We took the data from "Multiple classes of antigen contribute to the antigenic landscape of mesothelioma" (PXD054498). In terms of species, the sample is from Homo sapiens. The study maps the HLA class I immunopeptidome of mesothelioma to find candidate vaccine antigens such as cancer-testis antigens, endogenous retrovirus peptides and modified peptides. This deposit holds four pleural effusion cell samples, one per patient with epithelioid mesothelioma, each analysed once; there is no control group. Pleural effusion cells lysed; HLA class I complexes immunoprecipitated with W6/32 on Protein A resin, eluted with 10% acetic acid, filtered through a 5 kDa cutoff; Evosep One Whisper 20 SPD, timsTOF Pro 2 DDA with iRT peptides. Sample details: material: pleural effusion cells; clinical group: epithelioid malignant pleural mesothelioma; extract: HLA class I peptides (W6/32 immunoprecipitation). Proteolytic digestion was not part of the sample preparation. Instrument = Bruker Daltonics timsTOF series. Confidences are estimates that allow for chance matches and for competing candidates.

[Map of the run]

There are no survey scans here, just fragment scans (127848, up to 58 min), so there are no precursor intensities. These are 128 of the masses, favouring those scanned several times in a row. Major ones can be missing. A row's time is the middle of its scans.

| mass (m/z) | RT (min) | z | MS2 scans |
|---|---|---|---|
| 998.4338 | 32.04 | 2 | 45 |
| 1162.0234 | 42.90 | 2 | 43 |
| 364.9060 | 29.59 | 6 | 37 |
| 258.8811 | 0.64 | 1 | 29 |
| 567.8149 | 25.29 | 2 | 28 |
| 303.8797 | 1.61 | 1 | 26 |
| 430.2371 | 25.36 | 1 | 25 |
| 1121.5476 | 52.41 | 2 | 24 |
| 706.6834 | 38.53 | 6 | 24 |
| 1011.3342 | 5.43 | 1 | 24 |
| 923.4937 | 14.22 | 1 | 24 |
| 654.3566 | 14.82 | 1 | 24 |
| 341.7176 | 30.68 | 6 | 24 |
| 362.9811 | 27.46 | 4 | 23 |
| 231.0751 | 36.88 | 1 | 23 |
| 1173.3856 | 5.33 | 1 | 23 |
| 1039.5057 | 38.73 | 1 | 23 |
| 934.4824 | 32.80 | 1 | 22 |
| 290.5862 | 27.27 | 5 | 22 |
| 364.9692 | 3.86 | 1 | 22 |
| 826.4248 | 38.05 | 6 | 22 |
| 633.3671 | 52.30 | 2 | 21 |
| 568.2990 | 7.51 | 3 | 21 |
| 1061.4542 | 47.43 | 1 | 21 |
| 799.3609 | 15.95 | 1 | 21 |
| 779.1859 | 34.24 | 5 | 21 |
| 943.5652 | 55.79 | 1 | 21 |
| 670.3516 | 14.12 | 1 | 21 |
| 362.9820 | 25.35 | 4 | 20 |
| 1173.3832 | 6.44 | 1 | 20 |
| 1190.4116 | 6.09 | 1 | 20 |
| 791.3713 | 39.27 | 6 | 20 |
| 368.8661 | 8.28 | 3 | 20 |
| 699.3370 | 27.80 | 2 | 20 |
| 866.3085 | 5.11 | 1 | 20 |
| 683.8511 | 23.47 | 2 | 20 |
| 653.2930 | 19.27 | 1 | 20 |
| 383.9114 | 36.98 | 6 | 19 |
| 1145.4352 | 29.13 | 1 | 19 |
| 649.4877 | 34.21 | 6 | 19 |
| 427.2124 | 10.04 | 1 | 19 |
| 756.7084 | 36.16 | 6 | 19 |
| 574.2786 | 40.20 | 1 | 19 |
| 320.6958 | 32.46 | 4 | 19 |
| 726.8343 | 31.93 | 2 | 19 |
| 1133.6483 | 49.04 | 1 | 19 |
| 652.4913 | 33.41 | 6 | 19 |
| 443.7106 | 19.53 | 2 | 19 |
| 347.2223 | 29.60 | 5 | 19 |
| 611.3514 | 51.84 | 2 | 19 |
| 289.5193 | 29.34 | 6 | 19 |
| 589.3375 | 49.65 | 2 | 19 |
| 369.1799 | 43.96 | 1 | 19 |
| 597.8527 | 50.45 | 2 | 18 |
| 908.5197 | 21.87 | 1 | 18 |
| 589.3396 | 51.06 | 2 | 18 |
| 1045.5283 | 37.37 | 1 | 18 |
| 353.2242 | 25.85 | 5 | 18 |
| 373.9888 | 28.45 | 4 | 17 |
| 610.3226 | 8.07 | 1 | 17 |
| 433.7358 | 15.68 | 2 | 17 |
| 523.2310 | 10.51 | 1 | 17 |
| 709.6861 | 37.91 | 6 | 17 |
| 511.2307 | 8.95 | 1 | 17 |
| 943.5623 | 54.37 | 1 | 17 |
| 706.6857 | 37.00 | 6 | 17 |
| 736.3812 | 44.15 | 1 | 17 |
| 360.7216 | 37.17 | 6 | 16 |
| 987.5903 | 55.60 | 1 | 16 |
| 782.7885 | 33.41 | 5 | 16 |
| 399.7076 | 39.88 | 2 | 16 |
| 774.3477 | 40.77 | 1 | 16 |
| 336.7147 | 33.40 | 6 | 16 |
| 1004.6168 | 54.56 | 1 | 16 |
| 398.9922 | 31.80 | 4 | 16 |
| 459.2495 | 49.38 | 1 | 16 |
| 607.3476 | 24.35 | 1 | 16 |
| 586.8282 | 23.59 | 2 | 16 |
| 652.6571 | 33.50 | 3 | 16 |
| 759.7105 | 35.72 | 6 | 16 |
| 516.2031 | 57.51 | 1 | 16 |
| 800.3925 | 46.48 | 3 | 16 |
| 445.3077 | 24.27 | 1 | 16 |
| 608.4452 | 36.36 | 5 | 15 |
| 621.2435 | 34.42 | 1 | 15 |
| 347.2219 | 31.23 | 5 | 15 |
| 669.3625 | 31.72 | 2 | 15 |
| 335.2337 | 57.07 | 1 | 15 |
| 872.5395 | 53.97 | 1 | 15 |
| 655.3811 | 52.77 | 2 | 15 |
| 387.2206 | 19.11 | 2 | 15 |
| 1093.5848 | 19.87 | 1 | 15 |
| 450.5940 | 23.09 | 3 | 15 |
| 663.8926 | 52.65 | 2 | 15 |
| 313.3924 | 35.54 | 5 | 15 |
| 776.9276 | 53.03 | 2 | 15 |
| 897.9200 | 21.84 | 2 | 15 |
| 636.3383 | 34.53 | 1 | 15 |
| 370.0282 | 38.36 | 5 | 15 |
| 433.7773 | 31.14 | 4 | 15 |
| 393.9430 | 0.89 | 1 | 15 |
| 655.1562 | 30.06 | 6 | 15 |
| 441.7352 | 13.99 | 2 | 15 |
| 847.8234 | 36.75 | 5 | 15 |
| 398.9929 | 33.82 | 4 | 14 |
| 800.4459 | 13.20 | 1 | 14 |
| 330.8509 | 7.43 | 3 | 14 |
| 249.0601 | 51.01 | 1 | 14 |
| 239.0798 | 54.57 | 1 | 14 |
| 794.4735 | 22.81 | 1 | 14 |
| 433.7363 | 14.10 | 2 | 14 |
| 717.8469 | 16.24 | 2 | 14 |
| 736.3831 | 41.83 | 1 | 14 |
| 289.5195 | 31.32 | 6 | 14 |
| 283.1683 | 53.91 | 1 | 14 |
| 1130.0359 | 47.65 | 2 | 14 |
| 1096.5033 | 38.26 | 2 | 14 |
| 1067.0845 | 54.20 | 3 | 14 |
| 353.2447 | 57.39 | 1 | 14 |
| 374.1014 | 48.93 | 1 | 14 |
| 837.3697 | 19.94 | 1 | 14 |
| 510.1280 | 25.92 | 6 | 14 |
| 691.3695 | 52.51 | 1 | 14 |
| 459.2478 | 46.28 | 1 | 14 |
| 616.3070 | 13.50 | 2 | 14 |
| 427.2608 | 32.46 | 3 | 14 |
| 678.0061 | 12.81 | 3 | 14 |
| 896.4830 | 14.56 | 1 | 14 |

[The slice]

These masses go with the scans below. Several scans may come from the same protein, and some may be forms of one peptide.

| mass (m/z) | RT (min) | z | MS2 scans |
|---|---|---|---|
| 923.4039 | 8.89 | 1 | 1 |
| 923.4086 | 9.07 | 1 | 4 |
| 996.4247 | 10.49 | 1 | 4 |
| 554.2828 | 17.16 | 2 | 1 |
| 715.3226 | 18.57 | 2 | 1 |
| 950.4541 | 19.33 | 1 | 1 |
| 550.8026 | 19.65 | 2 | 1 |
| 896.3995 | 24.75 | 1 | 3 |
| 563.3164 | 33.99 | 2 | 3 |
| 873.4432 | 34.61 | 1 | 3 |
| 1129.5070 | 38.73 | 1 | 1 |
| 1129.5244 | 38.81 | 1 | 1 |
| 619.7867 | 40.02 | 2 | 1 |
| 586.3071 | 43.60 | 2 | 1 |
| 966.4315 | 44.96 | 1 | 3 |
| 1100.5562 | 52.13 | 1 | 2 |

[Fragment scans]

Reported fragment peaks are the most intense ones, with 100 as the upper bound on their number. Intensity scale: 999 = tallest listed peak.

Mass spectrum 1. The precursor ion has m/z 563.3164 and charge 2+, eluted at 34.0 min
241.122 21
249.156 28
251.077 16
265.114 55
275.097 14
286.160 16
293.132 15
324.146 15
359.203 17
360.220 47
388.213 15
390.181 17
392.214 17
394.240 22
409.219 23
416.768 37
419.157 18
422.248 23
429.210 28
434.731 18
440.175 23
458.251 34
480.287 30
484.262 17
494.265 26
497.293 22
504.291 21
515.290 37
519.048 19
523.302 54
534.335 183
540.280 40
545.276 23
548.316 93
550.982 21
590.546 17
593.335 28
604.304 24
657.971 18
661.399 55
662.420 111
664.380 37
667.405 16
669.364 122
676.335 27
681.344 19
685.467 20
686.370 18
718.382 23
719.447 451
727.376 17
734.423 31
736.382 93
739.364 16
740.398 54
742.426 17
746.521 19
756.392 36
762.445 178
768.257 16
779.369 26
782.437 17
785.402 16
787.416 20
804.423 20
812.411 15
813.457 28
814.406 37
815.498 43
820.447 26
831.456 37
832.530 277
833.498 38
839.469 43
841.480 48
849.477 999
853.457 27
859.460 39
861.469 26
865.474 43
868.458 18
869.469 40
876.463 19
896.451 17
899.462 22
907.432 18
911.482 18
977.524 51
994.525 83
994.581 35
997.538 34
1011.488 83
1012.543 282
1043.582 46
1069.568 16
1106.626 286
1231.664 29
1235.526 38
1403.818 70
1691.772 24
Assigned peaks:
mz,ion
392.214,y3 +PYL
548.316,y4 +R
661.399,y5 +I
762.445,y6 +T
849.477,y7 +S
1012.543,y8 +Y
734.423,b6
831.456,b7 +P
994.525,b8 +Y
359.203,b6-NH3++
813.457,b7-H2O
249.156,a2
Possible identities:
1. LYSTIRPYL (0.99)
From: RRP12-like protein (RRP12, Q5JTH9)

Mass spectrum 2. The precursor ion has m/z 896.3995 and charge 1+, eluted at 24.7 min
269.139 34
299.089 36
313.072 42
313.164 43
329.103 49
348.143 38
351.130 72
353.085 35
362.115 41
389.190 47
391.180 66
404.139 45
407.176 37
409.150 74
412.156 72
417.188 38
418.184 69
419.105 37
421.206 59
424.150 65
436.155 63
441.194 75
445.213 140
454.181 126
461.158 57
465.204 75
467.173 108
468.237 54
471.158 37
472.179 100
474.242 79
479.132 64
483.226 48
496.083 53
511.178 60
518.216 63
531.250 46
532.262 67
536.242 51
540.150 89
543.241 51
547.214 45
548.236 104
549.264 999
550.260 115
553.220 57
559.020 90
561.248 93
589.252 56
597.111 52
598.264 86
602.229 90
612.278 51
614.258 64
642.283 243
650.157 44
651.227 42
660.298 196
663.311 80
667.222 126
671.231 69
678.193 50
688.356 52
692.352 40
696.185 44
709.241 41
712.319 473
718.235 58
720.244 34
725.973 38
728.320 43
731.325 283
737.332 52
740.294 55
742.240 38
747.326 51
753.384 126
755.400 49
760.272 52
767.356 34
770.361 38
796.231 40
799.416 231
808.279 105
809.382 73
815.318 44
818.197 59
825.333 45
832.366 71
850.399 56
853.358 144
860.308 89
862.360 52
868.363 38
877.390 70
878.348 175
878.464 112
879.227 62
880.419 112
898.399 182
Assigned peaks:
mz,ion
549.264,y6
712.319,y7 +Y
809.382,y8 +P
348.143,b3 +SPY
445.213,b4 +P
589.252,b6 +GS
660.298,b7 +A
731.325,b8 +A
531.250,y6-H2O
642.283,b7-H2O
550.260,y6 13C
Possible identities:
1. SPYPGSAAF (0.99)
From: Iroquois-class homeodomain protein IRX-2 (IRX2, Q9BZI1)

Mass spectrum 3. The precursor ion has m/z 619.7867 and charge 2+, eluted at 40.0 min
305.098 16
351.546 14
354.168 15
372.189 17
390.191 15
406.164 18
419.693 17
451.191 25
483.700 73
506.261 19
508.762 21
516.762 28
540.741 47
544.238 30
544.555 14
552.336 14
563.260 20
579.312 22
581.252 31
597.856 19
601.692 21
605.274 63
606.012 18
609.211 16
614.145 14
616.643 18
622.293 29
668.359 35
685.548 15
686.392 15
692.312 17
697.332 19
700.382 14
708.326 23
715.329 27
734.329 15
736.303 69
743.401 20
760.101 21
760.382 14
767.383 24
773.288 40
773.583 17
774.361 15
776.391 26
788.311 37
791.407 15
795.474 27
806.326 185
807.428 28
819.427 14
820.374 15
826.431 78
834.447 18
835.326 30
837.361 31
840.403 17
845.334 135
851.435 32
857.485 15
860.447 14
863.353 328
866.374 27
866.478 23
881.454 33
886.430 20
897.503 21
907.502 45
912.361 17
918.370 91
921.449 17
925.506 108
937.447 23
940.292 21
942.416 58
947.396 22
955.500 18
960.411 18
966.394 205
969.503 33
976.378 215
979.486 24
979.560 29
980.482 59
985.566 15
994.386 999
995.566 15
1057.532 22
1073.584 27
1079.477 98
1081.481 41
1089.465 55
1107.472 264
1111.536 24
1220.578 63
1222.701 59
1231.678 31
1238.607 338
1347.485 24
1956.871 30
Assigned peaks:
mz,ion
851.435,y7
980.482,y8 +E
544.238,b4
806.326,b6 +FD
863.353,b7 +G
994.386,b8 +M
1107.472,b9 +L
788.311,b6-H2O
845.334,b7-H2O
976.378,b8-H2O
1089.465,b9-H2O
966.394,a8
1079.477,a9
Possible identities:
1. EEERFDGMLL (0.99)
From: Nuclear migration protein nudC (NUDC, Q9Y266)
Looks chimeric with: EEIIRGQVFF (2+), giving b7 826.431, y7 866.478, b8 925.506, y8 979.560

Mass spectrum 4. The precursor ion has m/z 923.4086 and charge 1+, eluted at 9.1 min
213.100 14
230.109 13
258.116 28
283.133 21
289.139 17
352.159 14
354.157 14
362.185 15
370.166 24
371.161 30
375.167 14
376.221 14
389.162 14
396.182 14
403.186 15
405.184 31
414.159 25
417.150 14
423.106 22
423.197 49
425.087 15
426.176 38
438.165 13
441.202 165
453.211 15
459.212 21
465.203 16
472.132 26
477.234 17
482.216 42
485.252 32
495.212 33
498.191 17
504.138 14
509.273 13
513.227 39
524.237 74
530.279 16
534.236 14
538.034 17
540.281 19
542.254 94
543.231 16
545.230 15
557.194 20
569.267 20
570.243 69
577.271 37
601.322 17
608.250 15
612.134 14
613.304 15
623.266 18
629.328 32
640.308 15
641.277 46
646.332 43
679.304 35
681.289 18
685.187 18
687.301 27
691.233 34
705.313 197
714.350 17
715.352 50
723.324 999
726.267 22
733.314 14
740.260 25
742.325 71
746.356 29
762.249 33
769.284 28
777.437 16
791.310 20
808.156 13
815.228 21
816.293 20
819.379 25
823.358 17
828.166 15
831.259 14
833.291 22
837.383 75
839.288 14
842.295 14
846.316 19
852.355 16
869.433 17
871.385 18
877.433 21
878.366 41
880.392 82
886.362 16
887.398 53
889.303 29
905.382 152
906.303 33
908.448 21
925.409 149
Assigned peaks:
mz,ion
283.133,y2 +TY
354.157,y3 +A
482.216,y5 +AG
569.267,y6 +S
723.324,y8 +PG
852.355,y9 +E
513.227,b6
570.243,b7 +G
641.277,b8 +A
742.325,b9 +T
608.250,y7-H2O
705.313,y8-H2O
495.212,b6-H2O
623.266,b8-H2O
542.254,a7
905.382,precursor-H2O
230.109,internal GAT
370.166,internal PGSAG
441.202,internal PGSAGA
Possible identities:
1. AEPGSAGATY (0.99)
From: Tapasin-related protein (TAPBPL, Q9BX59)

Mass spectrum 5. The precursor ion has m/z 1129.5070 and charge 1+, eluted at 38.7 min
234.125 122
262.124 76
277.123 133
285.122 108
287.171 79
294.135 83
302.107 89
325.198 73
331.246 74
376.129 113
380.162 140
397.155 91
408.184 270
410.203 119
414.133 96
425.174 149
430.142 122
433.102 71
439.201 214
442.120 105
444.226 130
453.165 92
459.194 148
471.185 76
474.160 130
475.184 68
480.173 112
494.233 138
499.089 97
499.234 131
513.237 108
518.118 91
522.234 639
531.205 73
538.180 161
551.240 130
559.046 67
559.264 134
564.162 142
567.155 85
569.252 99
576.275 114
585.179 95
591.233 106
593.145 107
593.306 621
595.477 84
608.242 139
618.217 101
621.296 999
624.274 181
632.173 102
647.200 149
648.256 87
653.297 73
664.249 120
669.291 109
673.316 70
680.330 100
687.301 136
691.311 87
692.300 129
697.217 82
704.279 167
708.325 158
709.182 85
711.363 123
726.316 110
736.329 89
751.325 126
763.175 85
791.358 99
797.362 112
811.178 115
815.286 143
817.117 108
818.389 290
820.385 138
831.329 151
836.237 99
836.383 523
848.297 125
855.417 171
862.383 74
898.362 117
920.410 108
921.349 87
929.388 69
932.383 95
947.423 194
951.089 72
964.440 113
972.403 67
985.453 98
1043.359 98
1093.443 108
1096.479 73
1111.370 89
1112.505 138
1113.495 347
Assigned peaks:
mz,ion
408.184,b3 +PYF
522.234,b4 +N
621.296,b5 +V
708.325,b6 +S
836.383,b7 +Q
964.440,b8 +Q
947.423,b8-NH3
494.233,a4
593.306,a5
680.330,a6
425.174,internal YFN
Possible identities:
1. PYFNVSQQF (0.90)
From: Galactocerebrosidase (GALC, P54803)

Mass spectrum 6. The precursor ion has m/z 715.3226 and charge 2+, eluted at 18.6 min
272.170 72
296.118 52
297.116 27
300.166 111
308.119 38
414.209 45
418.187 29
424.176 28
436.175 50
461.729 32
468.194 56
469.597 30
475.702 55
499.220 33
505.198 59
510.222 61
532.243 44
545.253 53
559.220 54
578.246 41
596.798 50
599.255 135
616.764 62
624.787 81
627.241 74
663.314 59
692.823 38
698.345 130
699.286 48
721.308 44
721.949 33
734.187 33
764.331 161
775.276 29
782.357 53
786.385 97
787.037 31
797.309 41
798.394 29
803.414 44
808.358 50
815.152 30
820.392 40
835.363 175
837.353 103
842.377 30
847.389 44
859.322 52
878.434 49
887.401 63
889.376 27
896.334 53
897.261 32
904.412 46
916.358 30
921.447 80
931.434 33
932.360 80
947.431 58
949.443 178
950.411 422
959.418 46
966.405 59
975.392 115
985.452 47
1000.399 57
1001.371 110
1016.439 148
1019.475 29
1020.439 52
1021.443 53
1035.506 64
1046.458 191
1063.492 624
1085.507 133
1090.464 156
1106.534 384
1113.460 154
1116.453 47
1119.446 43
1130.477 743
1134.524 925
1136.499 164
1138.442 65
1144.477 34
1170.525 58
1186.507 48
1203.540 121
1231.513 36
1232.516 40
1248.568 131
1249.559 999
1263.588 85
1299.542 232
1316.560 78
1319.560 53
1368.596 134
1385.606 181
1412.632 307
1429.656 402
Assigned peaks:
mz,ion
296.118,y2 +NY
887.401,y7
1016.439,y8 +E
1130.477,y9 +N
1316.560,y10 +W
300.166,b2 +IW
414.209,b3 +N
786.385,b6 +ERS
949.443,b7 +Y
1063.492,b8 +N
532.243,b8++
1134.524,b9 +A
1248.568,b10 +N
624.787,b10++
627.241,y5-NH3
1113.460,y9-NH3
1299.542,y10-NH3
931.434,b7-H2O
1046.458,b8-NH3
272.170,a2
921.447,a7
1035.506,a8
1106.534,a9
1429.656,precursor
436.175,internal SYNA
Possible identities:
1. IWNERSYNANY (0.99)
From: Galactocerebrosidase (GALC, P54803)

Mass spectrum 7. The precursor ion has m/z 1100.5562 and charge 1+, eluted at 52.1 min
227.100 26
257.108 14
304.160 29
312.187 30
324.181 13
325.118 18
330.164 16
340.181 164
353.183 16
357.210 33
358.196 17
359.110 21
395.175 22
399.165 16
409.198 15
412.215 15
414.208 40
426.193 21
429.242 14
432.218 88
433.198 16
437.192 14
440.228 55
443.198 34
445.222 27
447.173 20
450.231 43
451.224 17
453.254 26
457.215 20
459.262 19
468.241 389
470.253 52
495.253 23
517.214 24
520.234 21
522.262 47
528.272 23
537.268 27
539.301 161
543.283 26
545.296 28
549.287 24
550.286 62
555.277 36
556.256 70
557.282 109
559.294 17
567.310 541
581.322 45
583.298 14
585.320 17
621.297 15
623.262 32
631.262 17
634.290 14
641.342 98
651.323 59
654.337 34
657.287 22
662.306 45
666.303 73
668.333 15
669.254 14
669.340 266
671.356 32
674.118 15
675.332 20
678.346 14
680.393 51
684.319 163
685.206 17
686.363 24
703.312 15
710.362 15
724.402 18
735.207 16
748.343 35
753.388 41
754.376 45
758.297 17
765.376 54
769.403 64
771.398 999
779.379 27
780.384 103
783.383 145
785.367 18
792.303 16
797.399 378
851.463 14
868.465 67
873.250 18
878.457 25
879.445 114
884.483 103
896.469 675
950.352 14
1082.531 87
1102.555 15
Assigned peaks:
mz,ion
304.160,y2 +VW
432.218,y3 +Q
545.296,y4 +L
771.398,y6 +PE
884.483,y7 +I
330.164,b3 +SEI
556.256,b5 +PE
669.340,b6 +L
797.399,b7 +Q
896.469,b8 +V
414.208,y3-H2O
528.272,y4-NH3
753.388,y6-H2O
754.376,y6-NH3
651.323,b6-H2O
779.379,b7-H2O
878.457,b8-H2O
879.445,b8-NH3
641.342,a6
769.403,a7
868.465,a8
1082.531,precursor-H2O
227.100,internal PE
340.181,internal EIP
468.241,internal PELQ
470.253,internal ELQV
567.310,internal PELQV
Possible identities:
1. SEIPELQVW (0.99)
From: Galactocerebrosidase (GALC, P54803)

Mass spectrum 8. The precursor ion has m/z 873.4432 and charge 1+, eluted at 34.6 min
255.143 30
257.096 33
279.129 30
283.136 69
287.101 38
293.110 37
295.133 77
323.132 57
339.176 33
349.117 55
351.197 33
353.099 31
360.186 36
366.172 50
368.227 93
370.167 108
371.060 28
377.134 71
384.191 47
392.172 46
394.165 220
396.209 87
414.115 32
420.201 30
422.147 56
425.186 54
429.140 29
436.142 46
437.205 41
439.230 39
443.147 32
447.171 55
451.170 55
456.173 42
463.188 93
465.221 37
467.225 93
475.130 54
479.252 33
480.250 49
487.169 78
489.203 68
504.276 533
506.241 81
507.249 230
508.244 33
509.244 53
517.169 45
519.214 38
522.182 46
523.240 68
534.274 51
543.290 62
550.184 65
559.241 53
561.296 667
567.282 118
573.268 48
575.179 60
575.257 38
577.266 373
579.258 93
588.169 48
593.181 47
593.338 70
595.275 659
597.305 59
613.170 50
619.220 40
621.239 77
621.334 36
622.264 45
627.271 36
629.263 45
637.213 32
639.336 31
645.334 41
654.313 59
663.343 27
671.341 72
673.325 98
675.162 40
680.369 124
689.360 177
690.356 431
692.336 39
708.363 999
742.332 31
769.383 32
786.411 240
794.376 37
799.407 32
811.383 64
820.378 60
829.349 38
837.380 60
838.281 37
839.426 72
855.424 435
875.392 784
Assigned peaks:
mz,ion
504.276,y5
561.296,y6 +G
689.360,y7 +Q
786.411,y8 +P
370.167,b4
467.225,b5 +P
595.275,b7 +GA
708.363,b8 +L
769.383,y8-NH3
506.241,b6-H2O
577.266,b7-H2O
690.356,b8-H2O
439.230,a5
567.282,a7
680.369,a8
855.424,precursor-H2O
283.136,internal PQG
437.205,internal PQGPG
508.244,internal PQGPGA
Possible identities:
1. SPQGPGALF (0.99)
From: RRP12-like protein (RRP12, Q5JTH9)

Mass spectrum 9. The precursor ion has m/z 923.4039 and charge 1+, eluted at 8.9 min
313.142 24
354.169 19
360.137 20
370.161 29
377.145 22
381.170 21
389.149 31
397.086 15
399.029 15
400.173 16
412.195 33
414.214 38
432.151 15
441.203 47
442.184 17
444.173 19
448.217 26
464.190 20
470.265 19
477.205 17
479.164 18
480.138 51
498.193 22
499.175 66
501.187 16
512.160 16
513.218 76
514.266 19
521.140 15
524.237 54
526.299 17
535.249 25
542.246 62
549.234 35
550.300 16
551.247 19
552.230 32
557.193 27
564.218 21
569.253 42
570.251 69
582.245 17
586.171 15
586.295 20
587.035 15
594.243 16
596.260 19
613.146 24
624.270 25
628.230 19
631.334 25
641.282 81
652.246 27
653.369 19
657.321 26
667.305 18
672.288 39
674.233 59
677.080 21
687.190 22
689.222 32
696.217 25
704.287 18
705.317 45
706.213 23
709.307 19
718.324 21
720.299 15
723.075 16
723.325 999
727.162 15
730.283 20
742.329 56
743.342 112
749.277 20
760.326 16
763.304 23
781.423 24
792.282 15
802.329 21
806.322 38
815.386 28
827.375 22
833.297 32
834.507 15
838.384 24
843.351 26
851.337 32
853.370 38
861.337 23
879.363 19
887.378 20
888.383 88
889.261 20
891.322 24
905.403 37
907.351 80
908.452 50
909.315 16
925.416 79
Same precursor as scan 4 and at about the same time. The peaks in common include scan 4's b6, b7, b8, b9, y6 and y8.
Assigned peaks:
mz,ion
354.169,y3 +ATY
569.253,y6 +SAG
723.325,y8 +PG
442.184,b5
513.218,b6 +A
570.251,b7 +G
641.282,b8 +A
742.329,b9 +T
551.247,y6-H2O
705.317,y8-H2O
552.230,b7-H2O
542.246,a7
905.403,precursor-H2O
441.203,internal PGSAGA
Possible identities:
1. AEPGSAGATY (0.99)
From: Tapasin-related protein (TAPBPL, Q9BX59)

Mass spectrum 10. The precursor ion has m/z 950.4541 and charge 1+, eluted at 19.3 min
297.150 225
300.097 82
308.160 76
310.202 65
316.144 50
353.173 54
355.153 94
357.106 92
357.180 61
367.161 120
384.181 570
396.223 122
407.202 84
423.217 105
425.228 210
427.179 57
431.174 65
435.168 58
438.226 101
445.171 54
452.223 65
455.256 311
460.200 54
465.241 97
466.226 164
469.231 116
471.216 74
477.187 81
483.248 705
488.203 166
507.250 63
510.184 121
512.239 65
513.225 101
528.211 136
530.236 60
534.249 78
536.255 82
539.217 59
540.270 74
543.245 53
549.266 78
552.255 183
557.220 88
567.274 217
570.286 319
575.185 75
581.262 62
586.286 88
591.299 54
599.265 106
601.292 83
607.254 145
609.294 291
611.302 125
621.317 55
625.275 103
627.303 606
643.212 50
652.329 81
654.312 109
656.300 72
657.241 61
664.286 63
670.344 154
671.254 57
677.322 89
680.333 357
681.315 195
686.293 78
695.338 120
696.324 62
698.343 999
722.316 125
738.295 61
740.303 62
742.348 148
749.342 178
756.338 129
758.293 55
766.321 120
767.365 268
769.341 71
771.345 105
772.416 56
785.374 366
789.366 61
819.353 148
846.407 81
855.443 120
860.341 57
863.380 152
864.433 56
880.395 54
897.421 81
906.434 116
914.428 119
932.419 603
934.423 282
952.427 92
Assigned peaks:
mz,ion
567.274,y6
695.338,y7 +Q
384.181,b4
483.248,b5 +V
570.286,b6 +S
627.303,b7 +G
698.343,b8 +A
785.374,b9 +S
549.266,y6-H2O
677.322,y7-H2O
749.342,y8-NH3
846.407,y9-NH3
465.241,b5-H2O
466.226,b5-NH3
609.294,b7-H2O
680.333,b8-H2O
681.315,b8-NH3
767.365,b9-H2O
455.256,a5
670.344,a8
297.150,internal PAQ
396.223,internal PAQV
540.270,internal PAQVSG
Possible identities:
1. SPAQVSGASF (0.99)
From: Tapasin-related protein (TAPBPL, Q9BX59)

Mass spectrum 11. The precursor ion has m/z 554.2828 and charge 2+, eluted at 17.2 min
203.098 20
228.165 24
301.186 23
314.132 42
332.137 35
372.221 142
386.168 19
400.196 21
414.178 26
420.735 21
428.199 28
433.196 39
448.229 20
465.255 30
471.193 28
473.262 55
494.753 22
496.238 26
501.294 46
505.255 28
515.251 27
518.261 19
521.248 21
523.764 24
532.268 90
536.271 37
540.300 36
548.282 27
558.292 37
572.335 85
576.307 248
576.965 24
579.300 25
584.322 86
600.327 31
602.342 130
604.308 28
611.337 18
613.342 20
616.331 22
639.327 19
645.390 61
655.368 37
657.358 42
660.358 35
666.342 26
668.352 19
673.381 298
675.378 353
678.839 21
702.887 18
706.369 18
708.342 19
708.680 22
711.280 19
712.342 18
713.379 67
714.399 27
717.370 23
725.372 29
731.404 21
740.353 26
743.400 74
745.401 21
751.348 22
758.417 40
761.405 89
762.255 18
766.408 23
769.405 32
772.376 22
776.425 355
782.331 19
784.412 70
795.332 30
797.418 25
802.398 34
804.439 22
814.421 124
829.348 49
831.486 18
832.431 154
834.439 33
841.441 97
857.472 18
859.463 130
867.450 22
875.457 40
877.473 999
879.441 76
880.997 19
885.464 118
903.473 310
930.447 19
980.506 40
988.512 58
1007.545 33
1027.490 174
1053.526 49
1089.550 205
Assigned peaks:
mz,ion
448.229,y4
576.307,y5 +K
675.378,y6 +V
776.425,y7 +T
877.473,y8 +T
332.137,b3 +TET
433.196,b4 +T
532.268,b5 +V
660.358,b6 +K
761.405,b7 +T
832.431,b8 +A
903.473,b9 +A
558.292,y5-H2O
657.358,y6-H2O
758.417,y7-H2O
859.463,y8-H2O
988.512,y9-H2O
494.753,y9-H2O++
314.132,b3-H2O
743.400,b7-H2O
814.421,b8-H2O
885.464,b9-H2O
203.098,a2
804.439,a8
228.165,internal VK
301.186,internal KTA
372.221,internal KTAA
Possible identities:
1. TETTVKTAAW (0.99)
From: Tapasin-related protein (TAPBPL, Q9BX59)

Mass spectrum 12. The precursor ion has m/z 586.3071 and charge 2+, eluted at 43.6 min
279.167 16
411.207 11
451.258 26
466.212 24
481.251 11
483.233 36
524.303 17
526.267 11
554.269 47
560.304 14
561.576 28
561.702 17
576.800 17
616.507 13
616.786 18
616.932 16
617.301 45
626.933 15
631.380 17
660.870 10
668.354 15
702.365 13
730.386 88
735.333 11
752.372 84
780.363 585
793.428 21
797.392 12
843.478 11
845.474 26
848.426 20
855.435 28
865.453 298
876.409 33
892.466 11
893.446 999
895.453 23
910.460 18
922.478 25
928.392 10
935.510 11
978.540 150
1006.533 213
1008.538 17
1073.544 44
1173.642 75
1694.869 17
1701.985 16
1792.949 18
Assigned peaks:
mz,ion
279.167,y2 +IF
845.474,y7
1008.538,y8 +Y
483.233,b3 +YYR
554.269,b4 +A
780.363,b6 +PE
893.446,b7 +L
1006.533,b8 +I
466.212,b3-NH3
876.409,b7-NH3
526.267,a4
752.372,a6
865.453,a7
978.540,a8
Possible identities:
1. YYRAPELIF (0.99)
From: Glycogen synthase kinase-3 alpha (GSK3A, P49840) (or a close relative)

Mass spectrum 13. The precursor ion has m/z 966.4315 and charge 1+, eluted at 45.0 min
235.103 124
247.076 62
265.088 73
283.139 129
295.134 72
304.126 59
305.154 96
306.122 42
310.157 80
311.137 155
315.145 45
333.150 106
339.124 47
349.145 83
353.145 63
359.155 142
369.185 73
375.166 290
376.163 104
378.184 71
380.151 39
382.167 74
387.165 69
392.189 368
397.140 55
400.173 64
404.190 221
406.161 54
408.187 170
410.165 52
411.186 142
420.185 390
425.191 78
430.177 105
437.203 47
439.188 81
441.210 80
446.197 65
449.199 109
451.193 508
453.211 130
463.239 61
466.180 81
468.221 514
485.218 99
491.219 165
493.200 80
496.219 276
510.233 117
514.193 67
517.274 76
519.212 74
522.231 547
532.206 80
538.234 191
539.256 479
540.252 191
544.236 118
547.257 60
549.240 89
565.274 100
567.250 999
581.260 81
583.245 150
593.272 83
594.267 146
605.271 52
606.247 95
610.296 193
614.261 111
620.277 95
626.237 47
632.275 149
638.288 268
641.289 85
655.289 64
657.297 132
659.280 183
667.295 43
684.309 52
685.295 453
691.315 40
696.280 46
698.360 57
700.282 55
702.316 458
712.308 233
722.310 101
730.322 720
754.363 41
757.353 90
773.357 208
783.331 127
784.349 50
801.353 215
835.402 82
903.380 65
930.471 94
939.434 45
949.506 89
Assigned peaks:
mz,ion
400.173,y3 +YAF
547.257,y4 +F
235.103,b2 +AY
349.145,b4 +GG
420.185,b5 +A
567.250,b6 +F
730.322,b7 +Y
801.353,b8 +A
382.167,y3-H2O
549.240,b6-H2O
712.308,b7-H2O
783.331,b8-H2O
392.189,a5
539.256,a6
702.316,a7
773.357,a8
333.150,internal GGAF
439.188,internal GAFY
453.211,internal AFYA
540.252,a6 13C
Possible identities:
1. AYGGAFYAF (0.99)
From: Trans-3-hydroxy-L-proline dehydratase (L3HYPDH, Q96EM0)

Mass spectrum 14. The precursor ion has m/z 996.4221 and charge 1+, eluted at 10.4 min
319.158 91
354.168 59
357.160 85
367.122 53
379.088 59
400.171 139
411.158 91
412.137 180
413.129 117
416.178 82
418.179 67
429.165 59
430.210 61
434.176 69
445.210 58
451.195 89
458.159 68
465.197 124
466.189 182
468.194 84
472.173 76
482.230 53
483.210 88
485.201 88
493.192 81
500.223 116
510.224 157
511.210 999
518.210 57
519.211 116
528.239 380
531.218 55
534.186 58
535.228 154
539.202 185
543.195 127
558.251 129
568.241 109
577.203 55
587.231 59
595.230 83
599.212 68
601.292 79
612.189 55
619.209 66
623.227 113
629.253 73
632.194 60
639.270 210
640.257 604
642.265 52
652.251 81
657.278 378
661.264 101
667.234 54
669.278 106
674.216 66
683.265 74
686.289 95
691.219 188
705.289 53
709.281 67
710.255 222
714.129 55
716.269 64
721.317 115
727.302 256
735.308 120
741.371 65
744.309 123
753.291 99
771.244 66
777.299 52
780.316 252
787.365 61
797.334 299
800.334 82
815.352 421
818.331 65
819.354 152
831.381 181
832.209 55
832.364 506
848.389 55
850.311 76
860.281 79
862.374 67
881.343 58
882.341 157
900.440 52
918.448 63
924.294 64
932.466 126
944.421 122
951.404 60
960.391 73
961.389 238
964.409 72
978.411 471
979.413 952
Assigned peaks:
mz,ion
568.241,y5
429.165,b4
528.239,b5 +V
657.278,b6 +E
744.309,b7 +S
815.352,b8 +A
451.195,y4-H2O
721.317,y7-H2O
411.158,b4-H2O
412.137,b4-NH3
510.224,b5-H2O
511.210,b5-NH3
639.270,b6-H2O
640.257,b6-NH3
727.302,b7-NH3
797.334,b8-H2O
978.411,precursor-H2O
979.413,precursor-NH3
Possible identities:
1. QEGNVESAY (0.99)
From: Small ribosomal subunit protein bS21m (MRPS21, P82921)

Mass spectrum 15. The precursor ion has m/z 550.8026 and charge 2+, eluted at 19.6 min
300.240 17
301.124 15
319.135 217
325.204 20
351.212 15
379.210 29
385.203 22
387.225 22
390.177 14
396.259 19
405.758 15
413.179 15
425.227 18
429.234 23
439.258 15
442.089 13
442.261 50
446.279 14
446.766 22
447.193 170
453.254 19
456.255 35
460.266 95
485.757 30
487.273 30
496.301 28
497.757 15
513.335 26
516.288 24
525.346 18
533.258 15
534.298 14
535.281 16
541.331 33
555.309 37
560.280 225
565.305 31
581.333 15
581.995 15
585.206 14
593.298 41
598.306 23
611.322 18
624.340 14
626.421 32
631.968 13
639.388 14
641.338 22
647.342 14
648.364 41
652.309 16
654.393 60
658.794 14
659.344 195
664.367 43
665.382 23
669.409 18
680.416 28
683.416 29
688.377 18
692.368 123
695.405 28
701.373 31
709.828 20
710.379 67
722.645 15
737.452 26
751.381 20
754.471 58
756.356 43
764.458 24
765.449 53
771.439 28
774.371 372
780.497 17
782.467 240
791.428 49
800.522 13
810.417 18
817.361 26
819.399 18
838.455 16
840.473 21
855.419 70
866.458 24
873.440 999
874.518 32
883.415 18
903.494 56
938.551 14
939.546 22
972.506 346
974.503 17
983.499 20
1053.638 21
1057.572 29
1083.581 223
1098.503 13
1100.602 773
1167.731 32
Assigned peaks:
mz,ion
319.135,y2 +HY
390.177,y3 +A
447.193,y4 +G
560.280,y5 +I
659.344,y6 +V
774.371,y7 +D
873.440,y8 +V
972.506,y9 +V
442.261,b4
541.331,b5 +V
782.467,b8 +IGA
460.266,b9++ +H
301.124,y2-H2O
756.356,y7-H2O
855.419,y8-H2O
764.458,b8-H2O
765.449,b8-NH3
513.335,a5
754.471,a8
1100.602,precursor
379.210,internal IGAH
385.203,internal DVIG
Possible identities:
1. KVVDVIGAHY (0.99)
From: Galactocerebrosidase (GALC, P54803)

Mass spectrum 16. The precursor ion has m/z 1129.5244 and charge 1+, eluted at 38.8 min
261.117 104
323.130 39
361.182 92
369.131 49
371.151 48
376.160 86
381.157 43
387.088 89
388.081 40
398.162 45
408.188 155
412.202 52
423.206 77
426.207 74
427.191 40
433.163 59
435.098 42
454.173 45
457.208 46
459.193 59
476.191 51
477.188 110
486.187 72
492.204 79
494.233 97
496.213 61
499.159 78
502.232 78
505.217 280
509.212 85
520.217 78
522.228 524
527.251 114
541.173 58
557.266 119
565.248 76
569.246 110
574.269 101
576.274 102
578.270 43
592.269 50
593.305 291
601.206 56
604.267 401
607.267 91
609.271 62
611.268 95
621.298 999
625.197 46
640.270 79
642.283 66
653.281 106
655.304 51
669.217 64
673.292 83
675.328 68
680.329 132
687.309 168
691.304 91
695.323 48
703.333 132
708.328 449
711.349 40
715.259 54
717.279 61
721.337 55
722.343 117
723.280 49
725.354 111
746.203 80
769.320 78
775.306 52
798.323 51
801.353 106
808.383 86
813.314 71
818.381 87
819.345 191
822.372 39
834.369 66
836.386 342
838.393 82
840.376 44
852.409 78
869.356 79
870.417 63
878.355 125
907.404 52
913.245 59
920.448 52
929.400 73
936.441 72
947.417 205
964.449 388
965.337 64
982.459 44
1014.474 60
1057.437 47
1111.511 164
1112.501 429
Same precursor as scan 5 and at about the same time. Shared peaks include that scan's b3, b4, b5, b6, b7 and b8.
Assigned peaks:
mz,ion
722.343,y6
261.117,b2 +PY
408.188,b3 +F
522.228,b4 +N
621.298,b5 +V
708.328,b6 +S
836.386,b7 +Q
964.449,b8 +Q
492.204,y4-NH3
604.267,b5-NH3
691.304,b6-NH3
818.381,b7-H2O
947.417,b8-NH3
494.233,a4
593.305,a5
680.329,a6
808.383,a7
936.441,a8
1111.511,precursor-H2O
1112.501,precursor-NH3
361.182,internal FNV
Possible identities:
1. PYFNVSQQF (0.99)
From: Galactocerebrosidase (GALC, P54803)

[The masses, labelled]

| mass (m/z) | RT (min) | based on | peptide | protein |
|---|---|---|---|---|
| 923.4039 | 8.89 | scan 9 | AEPGSAGATY | TAPBPL |
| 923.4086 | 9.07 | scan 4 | AEPGSAGATY | TAPBPL |
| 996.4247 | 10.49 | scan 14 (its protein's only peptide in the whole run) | QEGNVESAY | MRPS21 (rests on one peptide) |
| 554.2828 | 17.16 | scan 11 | TETTVKTAAW | TAPBPL |
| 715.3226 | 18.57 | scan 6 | IWNERSYNANY | GALC |
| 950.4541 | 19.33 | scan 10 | SPAQVSGASF | TAPBPL |
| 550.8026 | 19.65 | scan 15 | KVVDVIGAHY | GALC |
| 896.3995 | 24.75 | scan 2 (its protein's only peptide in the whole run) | SPYPGSAAF | IRX2 (rests on one peptide) |
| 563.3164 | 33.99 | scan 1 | LYSTIRPYL | RRP12 |
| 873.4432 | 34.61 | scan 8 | SPQGPGALF | RRP12 |
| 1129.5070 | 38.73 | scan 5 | PYFNVSQQF | GALC |
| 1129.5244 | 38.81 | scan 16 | PYFNVSQQF | GALC |
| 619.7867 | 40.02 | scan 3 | EEERFDGMLL | NUDC |
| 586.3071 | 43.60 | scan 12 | YYRAPELIF | GSK3A (or a close relative) |
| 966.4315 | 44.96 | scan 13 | AYGGAFYAF | L3HYPDH |
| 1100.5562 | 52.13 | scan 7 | SEIPELQVW | GALC |

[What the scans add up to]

- Scans 1 and 8: 2 peptides of RRP12-like protein (RRP12, Q5JTH9). These scans cover residues 772-780 and 801-809 of its 1297 residues.
- Scans 4, 9, 10 and 11: 3 peptides of Tapasin-related protein (TAPBPL, Q9BX59). These scans cover residues 132-141, 343-352 and 371-380 of its 468 residues.
- Scans 5, 6, 7, 15 and 16: 4 peptides of Galactocerebrosidase (GALC, P54803). These scans cover residues 195-205, 245-254, 400-408 and 418-426 of its 685 residues.